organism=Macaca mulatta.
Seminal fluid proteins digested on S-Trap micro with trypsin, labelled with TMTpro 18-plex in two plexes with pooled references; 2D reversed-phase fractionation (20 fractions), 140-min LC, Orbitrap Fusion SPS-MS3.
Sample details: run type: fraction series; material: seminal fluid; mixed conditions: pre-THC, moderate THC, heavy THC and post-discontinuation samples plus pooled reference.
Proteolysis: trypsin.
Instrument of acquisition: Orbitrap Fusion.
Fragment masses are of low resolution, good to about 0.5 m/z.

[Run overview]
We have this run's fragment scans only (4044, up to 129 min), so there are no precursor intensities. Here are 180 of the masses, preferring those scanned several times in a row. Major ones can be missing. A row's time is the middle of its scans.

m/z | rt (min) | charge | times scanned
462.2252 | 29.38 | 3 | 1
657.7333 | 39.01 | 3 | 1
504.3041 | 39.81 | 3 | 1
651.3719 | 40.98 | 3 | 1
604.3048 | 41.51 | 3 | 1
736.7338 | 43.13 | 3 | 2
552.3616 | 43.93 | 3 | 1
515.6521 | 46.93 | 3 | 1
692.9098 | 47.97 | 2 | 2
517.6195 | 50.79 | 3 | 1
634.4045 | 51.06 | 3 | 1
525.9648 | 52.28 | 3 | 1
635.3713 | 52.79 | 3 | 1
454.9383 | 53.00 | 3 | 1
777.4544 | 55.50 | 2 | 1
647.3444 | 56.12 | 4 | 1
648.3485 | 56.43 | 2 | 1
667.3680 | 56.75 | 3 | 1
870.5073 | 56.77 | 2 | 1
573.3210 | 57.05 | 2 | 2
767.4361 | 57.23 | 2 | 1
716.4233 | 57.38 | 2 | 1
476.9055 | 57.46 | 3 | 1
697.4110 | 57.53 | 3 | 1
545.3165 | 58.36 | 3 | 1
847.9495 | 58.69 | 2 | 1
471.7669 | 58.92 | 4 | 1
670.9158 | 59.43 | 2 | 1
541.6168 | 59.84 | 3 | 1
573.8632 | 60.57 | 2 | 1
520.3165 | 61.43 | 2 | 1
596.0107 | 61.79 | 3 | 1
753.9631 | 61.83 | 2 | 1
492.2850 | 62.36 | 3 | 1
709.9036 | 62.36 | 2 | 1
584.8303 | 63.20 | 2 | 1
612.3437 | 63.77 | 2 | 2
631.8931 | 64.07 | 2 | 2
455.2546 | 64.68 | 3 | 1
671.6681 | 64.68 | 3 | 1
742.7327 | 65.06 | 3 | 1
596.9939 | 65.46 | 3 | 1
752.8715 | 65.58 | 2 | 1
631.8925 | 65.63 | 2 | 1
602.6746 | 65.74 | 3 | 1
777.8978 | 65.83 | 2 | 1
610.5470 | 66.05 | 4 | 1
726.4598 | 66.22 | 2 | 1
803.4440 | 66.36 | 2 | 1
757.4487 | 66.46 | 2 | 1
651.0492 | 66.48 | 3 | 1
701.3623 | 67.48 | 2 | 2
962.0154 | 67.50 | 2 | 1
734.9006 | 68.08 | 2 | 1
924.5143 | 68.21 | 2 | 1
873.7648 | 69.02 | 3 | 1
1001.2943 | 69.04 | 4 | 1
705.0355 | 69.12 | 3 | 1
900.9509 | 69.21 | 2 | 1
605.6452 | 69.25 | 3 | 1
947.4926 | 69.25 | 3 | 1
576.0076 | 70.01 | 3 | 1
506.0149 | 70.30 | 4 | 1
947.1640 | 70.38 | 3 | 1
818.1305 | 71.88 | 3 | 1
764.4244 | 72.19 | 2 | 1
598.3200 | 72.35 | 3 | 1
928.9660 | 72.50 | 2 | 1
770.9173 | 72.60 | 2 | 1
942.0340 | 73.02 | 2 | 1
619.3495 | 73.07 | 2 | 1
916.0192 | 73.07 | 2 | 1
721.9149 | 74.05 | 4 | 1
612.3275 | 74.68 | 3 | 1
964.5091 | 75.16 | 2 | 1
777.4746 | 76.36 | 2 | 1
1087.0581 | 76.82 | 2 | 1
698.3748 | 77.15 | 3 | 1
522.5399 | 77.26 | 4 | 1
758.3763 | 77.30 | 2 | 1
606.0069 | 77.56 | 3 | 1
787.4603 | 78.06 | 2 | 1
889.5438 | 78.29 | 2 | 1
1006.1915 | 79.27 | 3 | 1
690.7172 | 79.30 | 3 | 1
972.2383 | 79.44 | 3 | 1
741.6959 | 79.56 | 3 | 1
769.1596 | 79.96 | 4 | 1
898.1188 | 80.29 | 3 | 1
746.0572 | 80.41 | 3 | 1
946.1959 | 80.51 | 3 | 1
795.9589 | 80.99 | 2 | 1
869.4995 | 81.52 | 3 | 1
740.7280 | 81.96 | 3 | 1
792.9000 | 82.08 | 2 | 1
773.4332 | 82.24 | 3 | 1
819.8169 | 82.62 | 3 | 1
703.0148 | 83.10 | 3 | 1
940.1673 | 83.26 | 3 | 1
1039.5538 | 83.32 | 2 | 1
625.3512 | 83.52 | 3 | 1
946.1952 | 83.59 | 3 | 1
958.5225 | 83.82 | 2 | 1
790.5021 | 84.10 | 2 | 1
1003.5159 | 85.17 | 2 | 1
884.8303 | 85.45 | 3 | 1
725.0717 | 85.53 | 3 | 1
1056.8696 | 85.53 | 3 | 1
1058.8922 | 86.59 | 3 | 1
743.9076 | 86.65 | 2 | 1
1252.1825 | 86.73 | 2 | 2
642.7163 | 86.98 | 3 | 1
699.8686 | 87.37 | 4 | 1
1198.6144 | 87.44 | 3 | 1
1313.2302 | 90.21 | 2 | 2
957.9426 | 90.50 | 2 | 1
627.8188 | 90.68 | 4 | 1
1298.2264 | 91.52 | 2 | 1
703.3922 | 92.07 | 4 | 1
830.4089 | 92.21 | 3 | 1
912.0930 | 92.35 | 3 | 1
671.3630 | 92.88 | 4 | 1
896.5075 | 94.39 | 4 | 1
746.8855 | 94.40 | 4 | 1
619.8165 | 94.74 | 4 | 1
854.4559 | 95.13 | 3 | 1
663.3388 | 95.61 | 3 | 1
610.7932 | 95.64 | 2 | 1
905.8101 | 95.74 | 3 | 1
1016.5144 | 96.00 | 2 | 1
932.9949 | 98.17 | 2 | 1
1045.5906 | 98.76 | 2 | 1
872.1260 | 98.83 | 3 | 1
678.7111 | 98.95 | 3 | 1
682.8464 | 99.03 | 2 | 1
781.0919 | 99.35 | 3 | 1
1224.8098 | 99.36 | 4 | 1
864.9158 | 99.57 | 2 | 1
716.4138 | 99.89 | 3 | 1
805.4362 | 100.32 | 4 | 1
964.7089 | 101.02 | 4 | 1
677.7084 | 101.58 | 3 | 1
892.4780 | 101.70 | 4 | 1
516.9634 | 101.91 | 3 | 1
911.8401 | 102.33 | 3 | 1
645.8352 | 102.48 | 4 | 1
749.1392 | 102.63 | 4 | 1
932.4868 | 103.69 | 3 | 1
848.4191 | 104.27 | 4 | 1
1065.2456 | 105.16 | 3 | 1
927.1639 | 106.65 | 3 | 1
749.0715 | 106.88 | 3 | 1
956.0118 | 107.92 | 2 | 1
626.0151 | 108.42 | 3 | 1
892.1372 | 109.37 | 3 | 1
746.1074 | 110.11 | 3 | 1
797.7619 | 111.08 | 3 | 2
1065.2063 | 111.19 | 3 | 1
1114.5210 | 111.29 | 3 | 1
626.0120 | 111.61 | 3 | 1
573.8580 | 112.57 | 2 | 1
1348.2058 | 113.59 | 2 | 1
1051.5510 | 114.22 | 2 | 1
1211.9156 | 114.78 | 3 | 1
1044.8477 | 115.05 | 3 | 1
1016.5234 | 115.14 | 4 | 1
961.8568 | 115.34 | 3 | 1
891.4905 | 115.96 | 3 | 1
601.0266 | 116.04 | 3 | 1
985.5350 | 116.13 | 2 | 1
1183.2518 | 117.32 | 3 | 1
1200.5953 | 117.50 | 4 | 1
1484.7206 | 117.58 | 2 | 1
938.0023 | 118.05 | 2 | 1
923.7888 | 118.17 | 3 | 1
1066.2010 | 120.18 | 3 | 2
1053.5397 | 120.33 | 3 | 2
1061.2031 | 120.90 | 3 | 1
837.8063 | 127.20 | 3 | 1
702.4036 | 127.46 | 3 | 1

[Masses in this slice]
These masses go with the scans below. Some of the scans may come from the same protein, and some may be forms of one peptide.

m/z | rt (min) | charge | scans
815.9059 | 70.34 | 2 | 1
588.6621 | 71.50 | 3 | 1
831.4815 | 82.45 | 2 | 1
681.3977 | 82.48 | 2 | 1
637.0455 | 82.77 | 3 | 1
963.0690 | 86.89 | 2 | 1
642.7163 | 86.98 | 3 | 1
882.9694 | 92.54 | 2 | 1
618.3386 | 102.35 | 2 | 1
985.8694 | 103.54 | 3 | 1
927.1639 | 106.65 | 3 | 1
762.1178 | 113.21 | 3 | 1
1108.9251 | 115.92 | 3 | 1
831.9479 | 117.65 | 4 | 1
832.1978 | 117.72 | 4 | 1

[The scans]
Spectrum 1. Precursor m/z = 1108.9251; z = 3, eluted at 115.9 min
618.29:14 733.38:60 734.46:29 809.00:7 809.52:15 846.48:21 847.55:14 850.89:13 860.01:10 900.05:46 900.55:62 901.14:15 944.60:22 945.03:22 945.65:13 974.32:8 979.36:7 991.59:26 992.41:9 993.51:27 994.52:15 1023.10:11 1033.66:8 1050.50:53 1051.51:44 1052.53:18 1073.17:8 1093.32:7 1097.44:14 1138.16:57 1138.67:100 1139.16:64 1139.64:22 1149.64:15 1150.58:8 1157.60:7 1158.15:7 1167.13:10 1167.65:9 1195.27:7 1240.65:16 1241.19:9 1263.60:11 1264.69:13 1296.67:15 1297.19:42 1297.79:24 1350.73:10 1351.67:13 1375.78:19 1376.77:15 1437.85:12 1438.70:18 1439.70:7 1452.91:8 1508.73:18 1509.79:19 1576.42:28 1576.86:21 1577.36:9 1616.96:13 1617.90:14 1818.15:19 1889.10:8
Putative peptide: (tmtpro)-LQGTTSVLGDVQLTVASSNVGFIDTDQVR (high)
Peak labels:
m/z 733.38: y6
m/z 1138.16: b20++
m/z 1050.50: y9
m/z 900.05: b15-H2O++
m/z 1051.51: y9 13C
m/z 1297.19: b23++
m/z 734.46: y6 13C
m/z 993.51: y8
m/z 991.59: b7
m/z 944.60: b16++
m/z 846.48: y7
m/z 1375.78: b11
m/z 1509.79: y14 13C
m/z 1508.73: y14
m/z 1240.65: b22++
m/z 994.52: y8 13C
m/z 1149.64: y10
m/z 1376.77: b11 13C
m/z 847.55: y7 13C
m/z 618.29: y5
m/z 1617.90: b13 13C
m/z 1616.96: b13
m/z 1263.60: y11
m/z 1350.73: y12
m/z 1167.13: b21++
m/z 1167.65: y22++
m/z 992.41: b7 13C
m/z 1150.58: y10 13C
m/z 809.00: b13++
m/z 1157.60: b21-H2O++

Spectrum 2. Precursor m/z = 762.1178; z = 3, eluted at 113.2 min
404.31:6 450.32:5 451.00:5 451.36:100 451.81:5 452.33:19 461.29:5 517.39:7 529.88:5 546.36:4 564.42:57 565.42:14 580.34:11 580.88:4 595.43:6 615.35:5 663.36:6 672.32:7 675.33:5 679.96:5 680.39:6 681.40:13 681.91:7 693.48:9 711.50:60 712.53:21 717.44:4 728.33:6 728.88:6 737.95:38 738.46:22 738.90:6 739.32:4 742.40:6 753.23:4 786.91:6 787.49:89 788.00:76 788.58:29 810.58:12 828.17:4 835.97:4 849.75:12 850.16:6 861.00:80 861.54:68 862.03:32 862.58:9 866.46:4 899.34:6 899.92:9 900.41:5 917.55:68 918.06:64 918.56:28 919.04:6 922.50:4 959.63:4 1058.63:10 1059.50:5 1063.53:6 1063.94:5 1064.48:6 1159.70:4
Putative peptide: (tmtpro)-VLPDTEVTSDLVFLK(tmtpro) (very high)
Peak labels:
m/z 451.36: y1
m/z 787.49: b12++
m/z 861.00: b13++
m/z 917.55: b14++
m/z 711.50: y3
m/z 564.42: y2
m/z 737.95: b11++
m/z 712.53: y3 13C
m/z 565.42: y2 13C
m/z 681.40: b10++
m/z 810.58: y4
m/z 580.34: b8++
m/z 1058.63: b7
m/z 693.48: y3-H2O
m/z 517.39: b2
m/z 404.31: b1
m/z 663.36: y9++
m/z 529.88: b7++
m/z 1059.50: b7 13C
m/z 959.63: b6
m/z 1159.70: b8
m/z 835.97: y12++

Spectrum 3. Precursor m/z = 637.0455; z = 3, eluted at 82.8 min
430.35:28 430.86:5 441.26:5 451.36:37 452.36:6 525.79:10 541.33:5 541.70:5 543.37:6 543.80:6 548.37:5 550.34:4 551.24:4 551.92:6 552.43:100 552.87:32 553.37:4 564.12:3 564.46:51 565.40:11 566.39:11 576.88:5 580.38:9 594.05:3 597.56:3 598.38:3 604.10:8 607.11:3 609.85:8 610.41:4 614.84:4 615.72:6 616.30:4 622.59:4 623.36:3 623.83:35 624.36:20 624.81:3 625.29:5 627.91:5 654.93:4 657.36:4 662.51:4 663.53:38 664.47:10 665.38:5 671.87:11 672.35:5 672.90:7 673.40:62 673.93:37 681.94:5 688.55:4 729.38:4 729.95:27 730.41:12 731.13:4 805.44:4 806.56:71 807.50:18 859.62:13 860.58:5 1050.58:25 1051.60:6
Putative peptide: (tmtpro)-QFPEPM(ox)PVVLK(tmtpro) (very high)
Peak labels:
m/z 552.43: a2 or y7++
m/z 806.56: b4
m/z 673.40: b9++
m/z 564.46: y2
m/z 663.53: y3
m/z 451.36: y1
m/z 623.83: b8++
m/z 430.35: y5++
m/z 729.95: b10++ or y10-H2O++
m/z 1050.58: b6
m/z 807.50: b4 13C
m/z 859.62: y5
m/z 565.40: y2 13C
m/z 525.79: b6++
m/z 664.47: y3 13C
m/z 580.38: b2
m/z 1051.60: b6 13C
m/z 860.58: y5 13C

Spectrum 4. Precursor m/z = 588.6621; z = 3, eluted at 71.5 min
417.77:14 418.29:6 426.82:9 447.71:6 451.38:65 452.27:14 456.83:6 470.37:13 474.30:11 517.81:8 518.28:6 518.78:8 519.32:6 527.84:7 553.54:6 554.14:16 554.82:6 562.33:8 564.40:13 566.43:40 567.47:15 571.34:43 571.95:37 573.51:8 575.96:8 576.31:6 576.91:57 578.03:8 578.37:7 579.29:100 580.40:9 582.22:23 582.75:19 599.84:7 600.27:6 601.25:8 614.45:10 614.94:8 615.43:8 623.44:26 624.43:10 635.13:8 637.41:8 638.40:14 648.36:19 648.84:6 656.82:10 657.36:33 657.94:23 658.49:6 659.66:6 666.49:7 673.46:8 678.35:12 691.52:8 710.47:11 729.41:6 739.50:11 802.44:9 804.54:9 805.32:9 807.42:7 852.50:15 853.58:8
Putative peptide: (tmtpro)-GYLTLSDSGDK(tmtpro) (very high)
Peak labels:
m/z 451.38: y1
m/z 571.34: b8++
m/z 566.43: y2
m/z 657.36: b10++
m/z 623.44: y3
m/z 582.75: parent-H2O+++
m/z 852.50: b5
m/z 567.47: y2 13C
m/z 452.27: y1 13C
m/z 638.40: b3
m/z 470.37: b6++
m/z 739.50: b4
m/z 710.47: y4
m/z 624.43: y3 13C
m/z 426.82: b5++
m/z 853.58: b5 13C
m/z 527.84: b7++
m/z 807.42: y5-H2O
m/z 599.84: b9++
m/z 456.83: y6++

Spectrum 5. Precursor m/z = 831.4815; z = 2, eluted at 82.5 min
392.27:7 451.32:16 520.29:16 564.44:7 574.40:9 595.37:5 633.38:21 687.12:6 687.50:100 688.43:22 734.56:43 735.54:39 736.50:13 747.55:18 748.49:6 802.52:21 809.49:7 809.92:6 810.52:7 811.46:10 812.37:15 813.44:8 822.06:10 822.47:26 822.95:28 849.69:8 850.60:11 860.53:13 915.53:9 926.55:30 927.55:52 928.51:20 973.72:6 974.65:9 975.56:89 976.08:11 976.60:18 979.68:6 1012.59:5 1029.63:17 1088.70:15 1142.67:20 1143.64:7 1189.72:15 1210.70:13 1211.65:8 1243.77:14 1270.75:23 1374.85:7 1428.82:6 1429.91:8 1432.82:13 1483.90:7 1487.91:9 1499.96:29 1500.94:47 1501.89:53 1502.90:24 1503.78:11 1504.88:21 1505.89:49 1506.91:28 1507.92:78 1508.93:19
Putative peptide: (tmtpro)-SGALNLDITGQLR (very high)
Peak labels:
m/z 687.50: y6
m/z 975.56: b7
m/z 822.47: parent-H2O++
m/z 1270.75: y12
m/z 688.43: y6 13C
m/z 802.52: y7
m/z 633.38: b4
m/z 1142.67: y10
m/z 747.55: b5
m/z 1029.63: y9
m/z 520.29: b3
m/z 1189.72: b9
m/z 1088.70: b8
m/z 860.53: b6
m/z 915.53: y8
m/z 1487.91: b12
m/z 574.40: y5
m/z 1374.85: b11
m/z 392.27: b1
m/z 1143.64: y10 13C
m/z 748.49: b5 13C
m/z 1012.59: y9-NH3

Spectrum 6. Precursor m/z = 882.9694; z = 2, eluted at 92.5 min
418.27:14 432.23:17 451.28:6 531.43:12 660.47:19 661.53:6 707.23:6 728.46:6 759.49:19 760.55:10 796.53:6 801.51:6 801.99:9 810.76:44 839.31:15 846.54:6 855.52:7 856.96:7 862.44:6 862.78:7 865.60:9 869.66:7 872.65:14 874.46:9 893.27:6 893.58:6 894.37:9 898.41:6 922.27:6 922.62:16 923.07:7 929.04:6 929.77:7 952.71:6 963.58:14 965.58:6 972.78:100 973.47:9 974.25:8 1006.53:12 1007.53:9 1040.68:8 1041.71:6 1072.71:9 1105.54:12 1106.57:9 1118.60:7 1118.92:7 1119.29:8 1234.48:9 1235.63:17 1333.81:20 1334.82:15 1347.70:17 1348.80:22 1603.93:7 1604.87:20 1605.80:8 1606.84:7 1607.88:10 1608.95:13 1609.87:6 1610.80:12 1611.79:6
Putative peptide: (tmtpro)-LLEVISVC(cam)DC(cam)PR (very high)
Peak labels:
m/z 1333.81: b9
m/z 660.47: b3
m/z 759.49: b4
m/z 432.23: y3
m/z 1347.70: y11
m/z 1334.82: b9 13C
m/z 872.65: b5
m/z 418.27: b1
m/z 531.43: b2
m/z 1105.54: y9
m/z 1006.53: y8
m/z 760.55: b4 13C
m/z 1007.53: y8 13C
m/z 1234.48: y10
m/z 1106.57: y9 13C
m/z 1040.68: b7-H2O
m/z 893.27: y7
m/z 707.23: y5
m/z 661.53: b3 13C

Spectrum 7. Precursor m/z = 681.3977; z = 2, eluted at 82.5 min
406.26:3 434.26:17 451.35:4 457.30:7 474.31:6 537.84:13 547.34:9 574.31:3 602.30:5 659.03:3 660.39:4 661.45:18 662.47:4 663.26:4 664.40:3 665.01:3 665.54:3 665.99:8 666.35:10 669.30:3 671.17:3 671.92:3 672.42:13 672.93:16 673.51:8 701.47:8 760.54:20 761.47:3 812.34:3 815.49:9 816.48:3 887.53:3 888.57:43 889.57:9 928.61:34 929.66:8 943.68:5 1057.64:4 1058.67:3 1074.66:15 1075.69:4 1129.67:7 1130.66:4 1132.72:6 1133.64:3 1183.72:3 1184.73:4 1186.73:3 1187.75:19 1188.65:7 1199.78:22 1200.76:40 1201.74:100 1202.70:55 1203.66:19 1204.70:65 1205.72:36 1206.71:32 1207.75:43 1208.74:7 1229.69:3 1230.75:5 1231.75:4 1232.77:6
Putative peptide: (tmtpro)-ELNVQWLR (very high)
Peak labels:
m/z 888.57: b5
m/z 928.61: y7
m/z 760.54: b4
m/z 1187.75: b7
m/z 661.45: b3
m/z 434.26: b1
m/z 1074.66: b6
m/z 672.42: parent-H2O++
m/z 889.57: b5 13C
m/z 547.34: b2
m/z 815.49: y6
m/z 929.66: y7 13C
m/z 701.47: y5
m/z 457.30: y3-NH3
m/z 1188.65: b7 13C
m/z 474.31: y3
m/z 1075.69: b6 13C
m/z 662.47: b3 13C
m/z 1057.64: b6-NH3
m/z 1058.67: b6-NH3 13C
m/z 761.47: b4 13C
m/z 406.26: a1
m/z 816.48: y6 13C

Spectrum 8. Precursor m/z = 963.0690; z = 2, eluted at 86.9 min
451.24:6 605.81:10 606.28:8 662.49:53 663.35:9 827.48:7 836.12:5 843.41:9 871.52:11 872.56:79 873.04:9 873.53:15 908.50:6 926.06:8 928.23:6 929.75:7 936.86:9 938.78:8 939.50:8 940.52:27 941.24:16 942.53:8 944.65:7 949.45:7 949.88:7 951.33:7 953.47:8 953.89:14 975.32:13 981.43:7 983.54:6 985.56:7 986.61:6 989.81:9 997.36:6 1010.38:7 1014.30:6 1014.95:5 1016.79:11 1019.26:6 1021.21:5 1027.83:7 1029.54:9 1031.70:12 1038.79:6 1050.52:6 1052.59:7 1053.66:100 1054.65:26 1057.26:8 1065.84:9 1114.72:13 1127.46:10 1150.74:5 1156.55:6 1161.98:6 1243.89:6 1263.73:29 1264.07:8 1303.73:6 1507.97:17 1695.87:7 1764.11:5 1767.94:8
Putative peptide: (tmtpro)-ITYEEIPLPNK(tmtpro) (very high)
Peak labels:
m/z 1053.66: b6
m/z 872.56: y5
m/z 662.49: y3
m/z 1263.73: b8
m/z 940.52: b5
m/z 1054.65: b6 13C
m/z 1507.97: y10
m/z 953.89: parent-H2O++
m/z 1114.72: y7
m/z 663.35: y3 13C
m/z 985.56: y6
m/z 1243.89: y8
m/z 451.24: y1
m/z 986.61: y6 13C
m/z 1150.74: b7

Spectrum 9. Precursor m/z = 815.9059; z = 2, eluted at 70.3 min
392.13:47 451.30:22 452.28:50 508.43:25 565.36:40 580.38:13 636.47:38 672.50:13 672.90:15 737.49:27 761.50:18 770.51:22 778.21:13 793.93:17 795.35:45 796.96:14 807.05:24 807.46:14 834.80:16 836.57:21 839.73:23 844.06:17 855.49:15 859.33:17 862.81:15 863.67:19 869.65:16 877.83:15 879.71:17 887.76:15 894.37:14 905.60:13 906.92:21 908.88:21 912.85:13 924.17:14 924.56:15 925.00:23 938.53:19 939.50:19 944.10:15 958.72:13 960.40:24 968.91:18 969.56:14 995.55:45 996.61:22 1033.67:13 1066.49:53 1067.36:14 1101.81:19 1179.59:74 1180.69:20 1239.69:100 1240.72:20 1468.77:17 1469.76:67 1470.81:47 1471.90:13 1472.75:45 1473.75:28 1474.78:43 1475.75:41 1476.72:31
Putative peptide: (tmtpro)-FLATVC(cam)QDC(cam)GR (very high)
Peak labels:
m/z 1239.69: b8
m/z 1179.59: y10
m/z 1066.49: y9
m/z 452.28: b1
m/z 392.13: y3
m/z 995.55: y8
m/z 795.35: y6
m/z 565.36: b2
m/z 636.47: b3
m/z 737.49: b4
m/z 807.05: parent-H2O++
m/z 836.57: b5
m/z 1240.72: b8 13C
m/z 1180.69: y10 13C
m/z 894.37: y7
m/z 1067.36: y9 13C

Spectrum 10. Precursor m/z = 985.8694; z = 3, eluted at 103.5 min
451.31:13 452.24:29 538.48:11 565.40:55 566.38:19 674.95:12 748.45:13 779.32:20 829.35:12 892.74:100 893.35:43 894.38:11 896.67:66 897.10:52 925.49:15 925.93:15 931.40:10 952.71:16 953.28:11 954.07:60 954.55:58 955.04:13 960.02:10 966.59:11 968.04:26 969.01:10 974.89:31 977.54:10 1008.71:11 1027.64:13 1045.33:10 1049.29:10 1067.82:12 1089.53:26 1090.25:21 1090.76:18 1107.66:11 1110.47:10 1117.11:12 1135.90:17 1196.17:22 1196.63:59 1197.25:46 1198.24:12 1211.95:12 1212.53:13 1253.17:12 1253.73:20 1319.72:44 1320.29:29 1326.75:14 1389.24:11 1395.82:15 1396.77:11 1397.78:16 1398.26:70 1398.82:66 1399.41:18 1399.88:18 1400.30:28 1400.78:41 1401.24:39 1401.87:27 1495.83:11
Putative peptide: (tmtpro)-FIPNTDDQIIVALK(tmtpro)SEEDSGR (high)
Peak labels:
m/z 565.40: b2
m/z 1197.25: b16++
m/z 452.24: b1
m/z 1089.53: b7-H2O or b14++
m/z 1196.17: y19++
m/z 779.32: y7
m/z 566.38: b2 13C
m/z 1395.82: y10
m/z 925.49: y14++
m/z 1396.77: y10 13C
m/z 1107.66: b7

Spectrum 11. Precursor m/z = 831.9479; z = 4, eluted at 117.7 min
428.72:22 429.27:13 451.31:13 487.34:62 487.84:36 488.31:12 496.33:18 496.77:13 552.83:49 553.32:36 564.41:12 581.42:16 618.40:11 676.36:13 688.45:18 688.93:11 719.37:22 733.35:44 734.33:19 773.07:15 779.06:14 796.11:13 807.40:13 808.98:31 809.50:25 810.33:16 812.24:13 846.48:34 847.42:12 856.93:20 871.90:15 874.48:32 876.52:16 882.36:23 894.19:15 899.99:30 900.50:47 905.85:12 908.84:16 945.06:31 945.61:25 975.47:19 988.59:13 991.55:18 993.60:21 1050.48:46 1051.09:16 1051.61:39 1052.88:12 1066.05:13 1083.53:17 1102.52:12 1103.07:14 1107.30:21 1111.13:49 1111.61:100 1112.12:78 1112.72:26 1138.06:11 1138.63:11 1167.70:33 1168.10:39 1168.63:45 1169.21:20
Same neutral mass as scan 1, at another charge, but 2 min later. The peaks in common include scan 1's b7, b20++, y5, y6, y7, y8, y9 and y22++.
Putative peptide: (tmtpro)-LQGTTSVLGDVQLTVASSNVGFIDTDQVR (high)
Peak labels:
m/z 1111.13: y21++
m/z 1050.48: y9
m/z 733.35: y6
m/z 846.48: y7
m/z 1167.70: y22++
m/z 874.48: b6-H2O
m/z 993.60: y8
m/z 734.33: y6 13C
m/z 975.47: y18++ or y8-H2O
m/z 991.55: b7
m/z 847.42: y7 13C
m/z 1138.06: b20++
m/z 618.40: y5

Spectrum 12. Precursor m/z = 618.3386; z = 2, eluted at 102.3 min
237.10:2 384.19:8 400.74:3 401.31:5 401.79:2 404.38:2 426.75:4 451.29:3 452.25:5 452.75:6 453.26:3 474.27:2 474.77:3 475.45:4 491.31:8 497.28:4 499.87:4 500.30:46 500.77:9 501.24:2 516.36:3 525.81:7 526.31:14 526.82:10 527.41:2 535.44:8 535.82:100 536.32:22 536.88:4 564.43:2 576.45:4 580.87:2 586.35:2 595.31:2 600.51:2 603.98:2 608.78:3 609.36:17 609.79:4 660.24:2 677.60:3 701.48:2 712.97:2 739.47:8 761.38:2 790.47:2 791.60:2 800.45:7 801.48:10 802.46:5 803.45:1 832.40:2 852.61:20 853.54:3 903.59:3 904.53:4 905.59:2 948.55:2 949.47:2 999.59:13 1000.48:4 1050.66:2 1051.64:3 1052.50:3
Putative peptide: (tmtpro)-VATYIM(ox)AF (very high)
Peak labels:
m/z 852.61: b5
m/z 609.36: parent-H2O++
m/z 999.59: b6
m/z 739.47: b4
m/z 384.19: y3
m/z 475.45: b2
m/z 1000.48: b6 13C
m/z 497.28: y4
m/z 576.45: b3
m/z 853.54: b5 13C
m/z 832.40: y7
m/z 761.38: y6

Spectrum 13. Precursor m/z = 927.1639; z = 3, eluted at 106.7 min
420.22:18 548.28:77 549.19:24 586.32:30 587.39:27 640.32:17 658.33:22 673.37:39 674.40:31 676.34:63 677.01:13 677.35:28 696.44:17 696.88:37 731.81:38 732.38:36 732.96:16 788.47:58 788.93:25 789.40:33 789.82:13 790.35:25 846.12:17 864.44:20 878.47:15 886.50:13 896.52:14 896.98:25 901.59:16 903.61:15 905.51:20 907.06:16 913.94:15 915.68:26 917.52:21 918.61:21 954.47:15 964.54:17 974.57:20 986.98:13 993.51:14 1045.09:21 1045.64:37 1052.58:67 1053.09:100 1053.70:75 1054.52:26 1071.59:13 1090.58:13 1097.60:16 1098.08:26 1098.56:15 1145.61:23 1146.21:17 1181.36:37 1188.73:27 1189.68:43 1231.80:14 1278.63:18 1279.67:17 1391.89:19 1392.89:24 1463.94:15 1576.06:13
Putative peptide: (tmtpro)-ENSTGSLTAILAIDTAQIQGATGSR (high)
Peak labels:
m/z 548.28: y6 or b2
m/z 1052.58: b18++
m/z 676.34: y7
m/z 788.47: b13++
m/z 731.81: b12++
m/z 789.40: y8
m/z 896.98: b15++
m/z 1145.61: b20++
m/z 658.33: y7-H2O
m/z 917.52: y9
m/z 1391.89: b11
m/z 420.22: y4
m/z 1278.63: b10
m/z 1279.67: b10 13C
m/z 846.12: b14++
m/z 993.51: b7
m/z 986.98: b17-H2O++
m/z 1071.59: y11-H2O

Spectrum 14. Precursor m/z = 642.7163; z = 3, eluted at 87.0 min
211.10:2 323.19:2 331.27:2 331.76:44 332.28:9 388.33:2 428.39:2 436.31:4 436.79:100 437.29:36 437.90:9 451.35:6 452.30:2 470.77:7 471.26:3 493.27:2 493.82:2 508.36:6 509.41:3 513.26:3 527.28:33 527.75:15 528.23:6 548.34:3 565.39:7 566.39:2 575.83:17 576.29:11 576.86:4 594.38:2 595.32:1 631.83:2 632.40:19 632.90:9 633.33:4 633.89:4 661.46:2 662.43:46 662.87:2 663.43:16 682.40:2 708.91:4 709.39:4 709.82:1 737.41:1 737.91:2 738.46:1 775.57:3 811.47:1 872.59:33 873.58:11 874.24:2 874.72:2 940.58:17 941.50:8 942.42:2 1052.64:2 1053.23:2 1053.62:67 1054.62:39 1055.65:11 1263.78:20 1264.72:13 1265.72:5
Putative peptide: (tmtpro)-ITYEEIPLPNK(tmtpro) as its M+1 isotope (very high)
Peak labels:
m/z 436.79: y5++
m/z 1053.62: b6
m/z 662.43: y3
m/z 331.76: y3++
m/z 1054.62: b6 13C
m/z 527.28: b6++
m/z 872.59: y5
m/z 1263.78: b8
m/z 632.40: b8++
m/z 575.83: b7++
m/z 940.58: b5
m/z 1264.72: b8 13C
m/z 873.58: y5 13C
m/z 941.50: b5 13C
m/z 470.77: b5++
m/z 565.39: y2
m/z 451.35: y1
m/z 775.57: y4
m/z 548.34: y2-NH3
m/z 566.39: y2 13C
m/z 682.40: b3
m/z 452.30: y1 13C
m/z 811.47: b4

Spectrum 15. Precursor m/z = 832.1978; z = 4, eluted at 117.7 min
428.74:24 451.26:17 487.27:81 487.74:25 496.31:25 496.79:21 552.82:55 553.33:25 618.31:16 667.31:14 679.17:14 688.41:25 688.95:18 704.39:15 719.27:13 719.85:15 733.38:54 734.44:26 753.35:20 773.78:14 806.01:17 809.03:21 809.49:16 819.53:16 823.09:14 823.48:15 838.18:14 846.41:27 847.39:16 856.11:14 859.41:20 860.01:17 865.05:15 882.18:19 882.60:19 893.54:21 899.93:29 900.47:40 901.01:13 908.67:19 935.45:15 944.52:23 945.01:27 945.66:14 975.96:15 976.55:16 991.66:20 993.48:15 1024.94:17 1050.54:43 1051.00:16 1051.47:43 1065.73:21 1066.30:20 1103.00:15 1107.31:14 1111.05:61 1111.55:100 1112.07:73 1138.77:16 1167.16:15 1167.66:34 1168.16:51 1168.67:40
Putative peptide: (tmtpro)-LQGTTSVLGDVQLTVASSNVGFIDTDQVR as its M+1 isotope (moderate); else (tmtpro)-LQGTTSVLGDVQLTVASSN(deam)VGFIDTDQVR (very low); else (tmtpro)-LQGTTSVLGDVQ(deam)LTVASSNVGFIDTDQVR (very low)
Peak labels for the first candidate:
m/z 1111.55: y21++
m/z 733.38: y6
m/z 1050.54: y9
m/z 1167.66: y22++
m/z 846.41: y7
m/z 734.44: y6 13C
m/z 944.52: b16++
m/z 991.66: b7
m/z 859.41: b14++
m/z 618.31: y5
m/z 847.39: y7 13C
m/z 704.39: b4
m/z 993.48: y8

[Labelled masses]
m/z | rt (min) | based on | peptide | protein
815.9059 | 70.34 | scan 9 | (tmtpro)-FLATVC(cam)QDC(cam)GR | HPN
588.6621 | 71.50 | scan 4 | (tmtpro)-GYLTLSDSGDK(tmtpro) | CANT1
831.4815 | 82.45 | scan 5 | (tmtpro)-SGALNLDITGQLR | BPIFB2
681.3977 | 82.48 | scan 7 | (tmtpro)-ELNVQWLR | ABCB5
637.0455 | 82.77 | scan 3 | (tmtpro)-QFPEPM(ox)PVVLK(tmtpro) | BPIFB2
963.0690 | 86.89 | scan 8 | (tmtpro)-ITYEEIPLPNK(tmtpro) | CLN5
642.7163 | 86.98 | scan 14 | (tmtpro)-ITYEEIPLPNK(tmtpro) as its M+1 isotope | CLN5
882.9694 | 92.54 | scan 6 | (tmtpro)-LLEVISVC(cam)DC(cam)PR | HPN
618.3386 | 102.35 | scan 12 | (tmtpro)-VATYIM(ox)AF | CANT1
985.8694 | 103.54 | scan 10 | (tmtpro)-FIPNTDDQIIVALK(tmtpro)SEEDSGR | CANT1
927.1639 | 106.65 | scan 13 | (tmtpro)-ENSTGSLTAILAIDTAQIQGATGSR | ABCB5
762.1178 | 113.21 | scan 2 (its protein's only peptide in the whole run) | (tmtpro)-VLPDTEVTSDLVFLK(tmtpro) | NEO1 (rests on one peptide)
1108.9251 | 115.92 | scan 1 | (tmtpro)-LQGTTSVLGDVQLTVASSNVGFIDTDQVR | BPIFB2
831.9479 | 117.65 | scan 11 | (tmtpro)-LQGTTSVLGDVQLTVASSNVGFIDTDQVR | BPIFB2
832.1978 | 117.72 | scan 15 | (tmtpro)-LQGTTSVLGDVQLTVASSNVGFIDTDQVR as its M+1 isotope (modification uncertain) | BPIFB2

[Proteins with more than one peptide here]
- Scans 1, 3, 5, 11 and 15: 3 peptides of BPI fold containing family B member 2 (BPIFB2, A0A5F7Z812). These scans cover residues 274-286, 307-317 and 375-403 of its 458 residues.
- Scans 4, 10 and 12: 3 peptides of Soluble calcium-activated nucleotidase 1 (CANT1, A0A5F8ACC7). These scans cover residues 181-191 and 398-426 of its 450 residues.
- Scans 6 and 9: 2 peptides of Serine protease hepsin (HPN, F6XEJ3). These scans cover residues 185-196 and 199-209 of its 471 residues.
- Scans 7 and 13: 2 peptides of ATP-binding cassette sub-family B member 5 (ABCB5, F7CIT5). These scans cover residues 788-812 and 1083-1090 of its 1257 residues.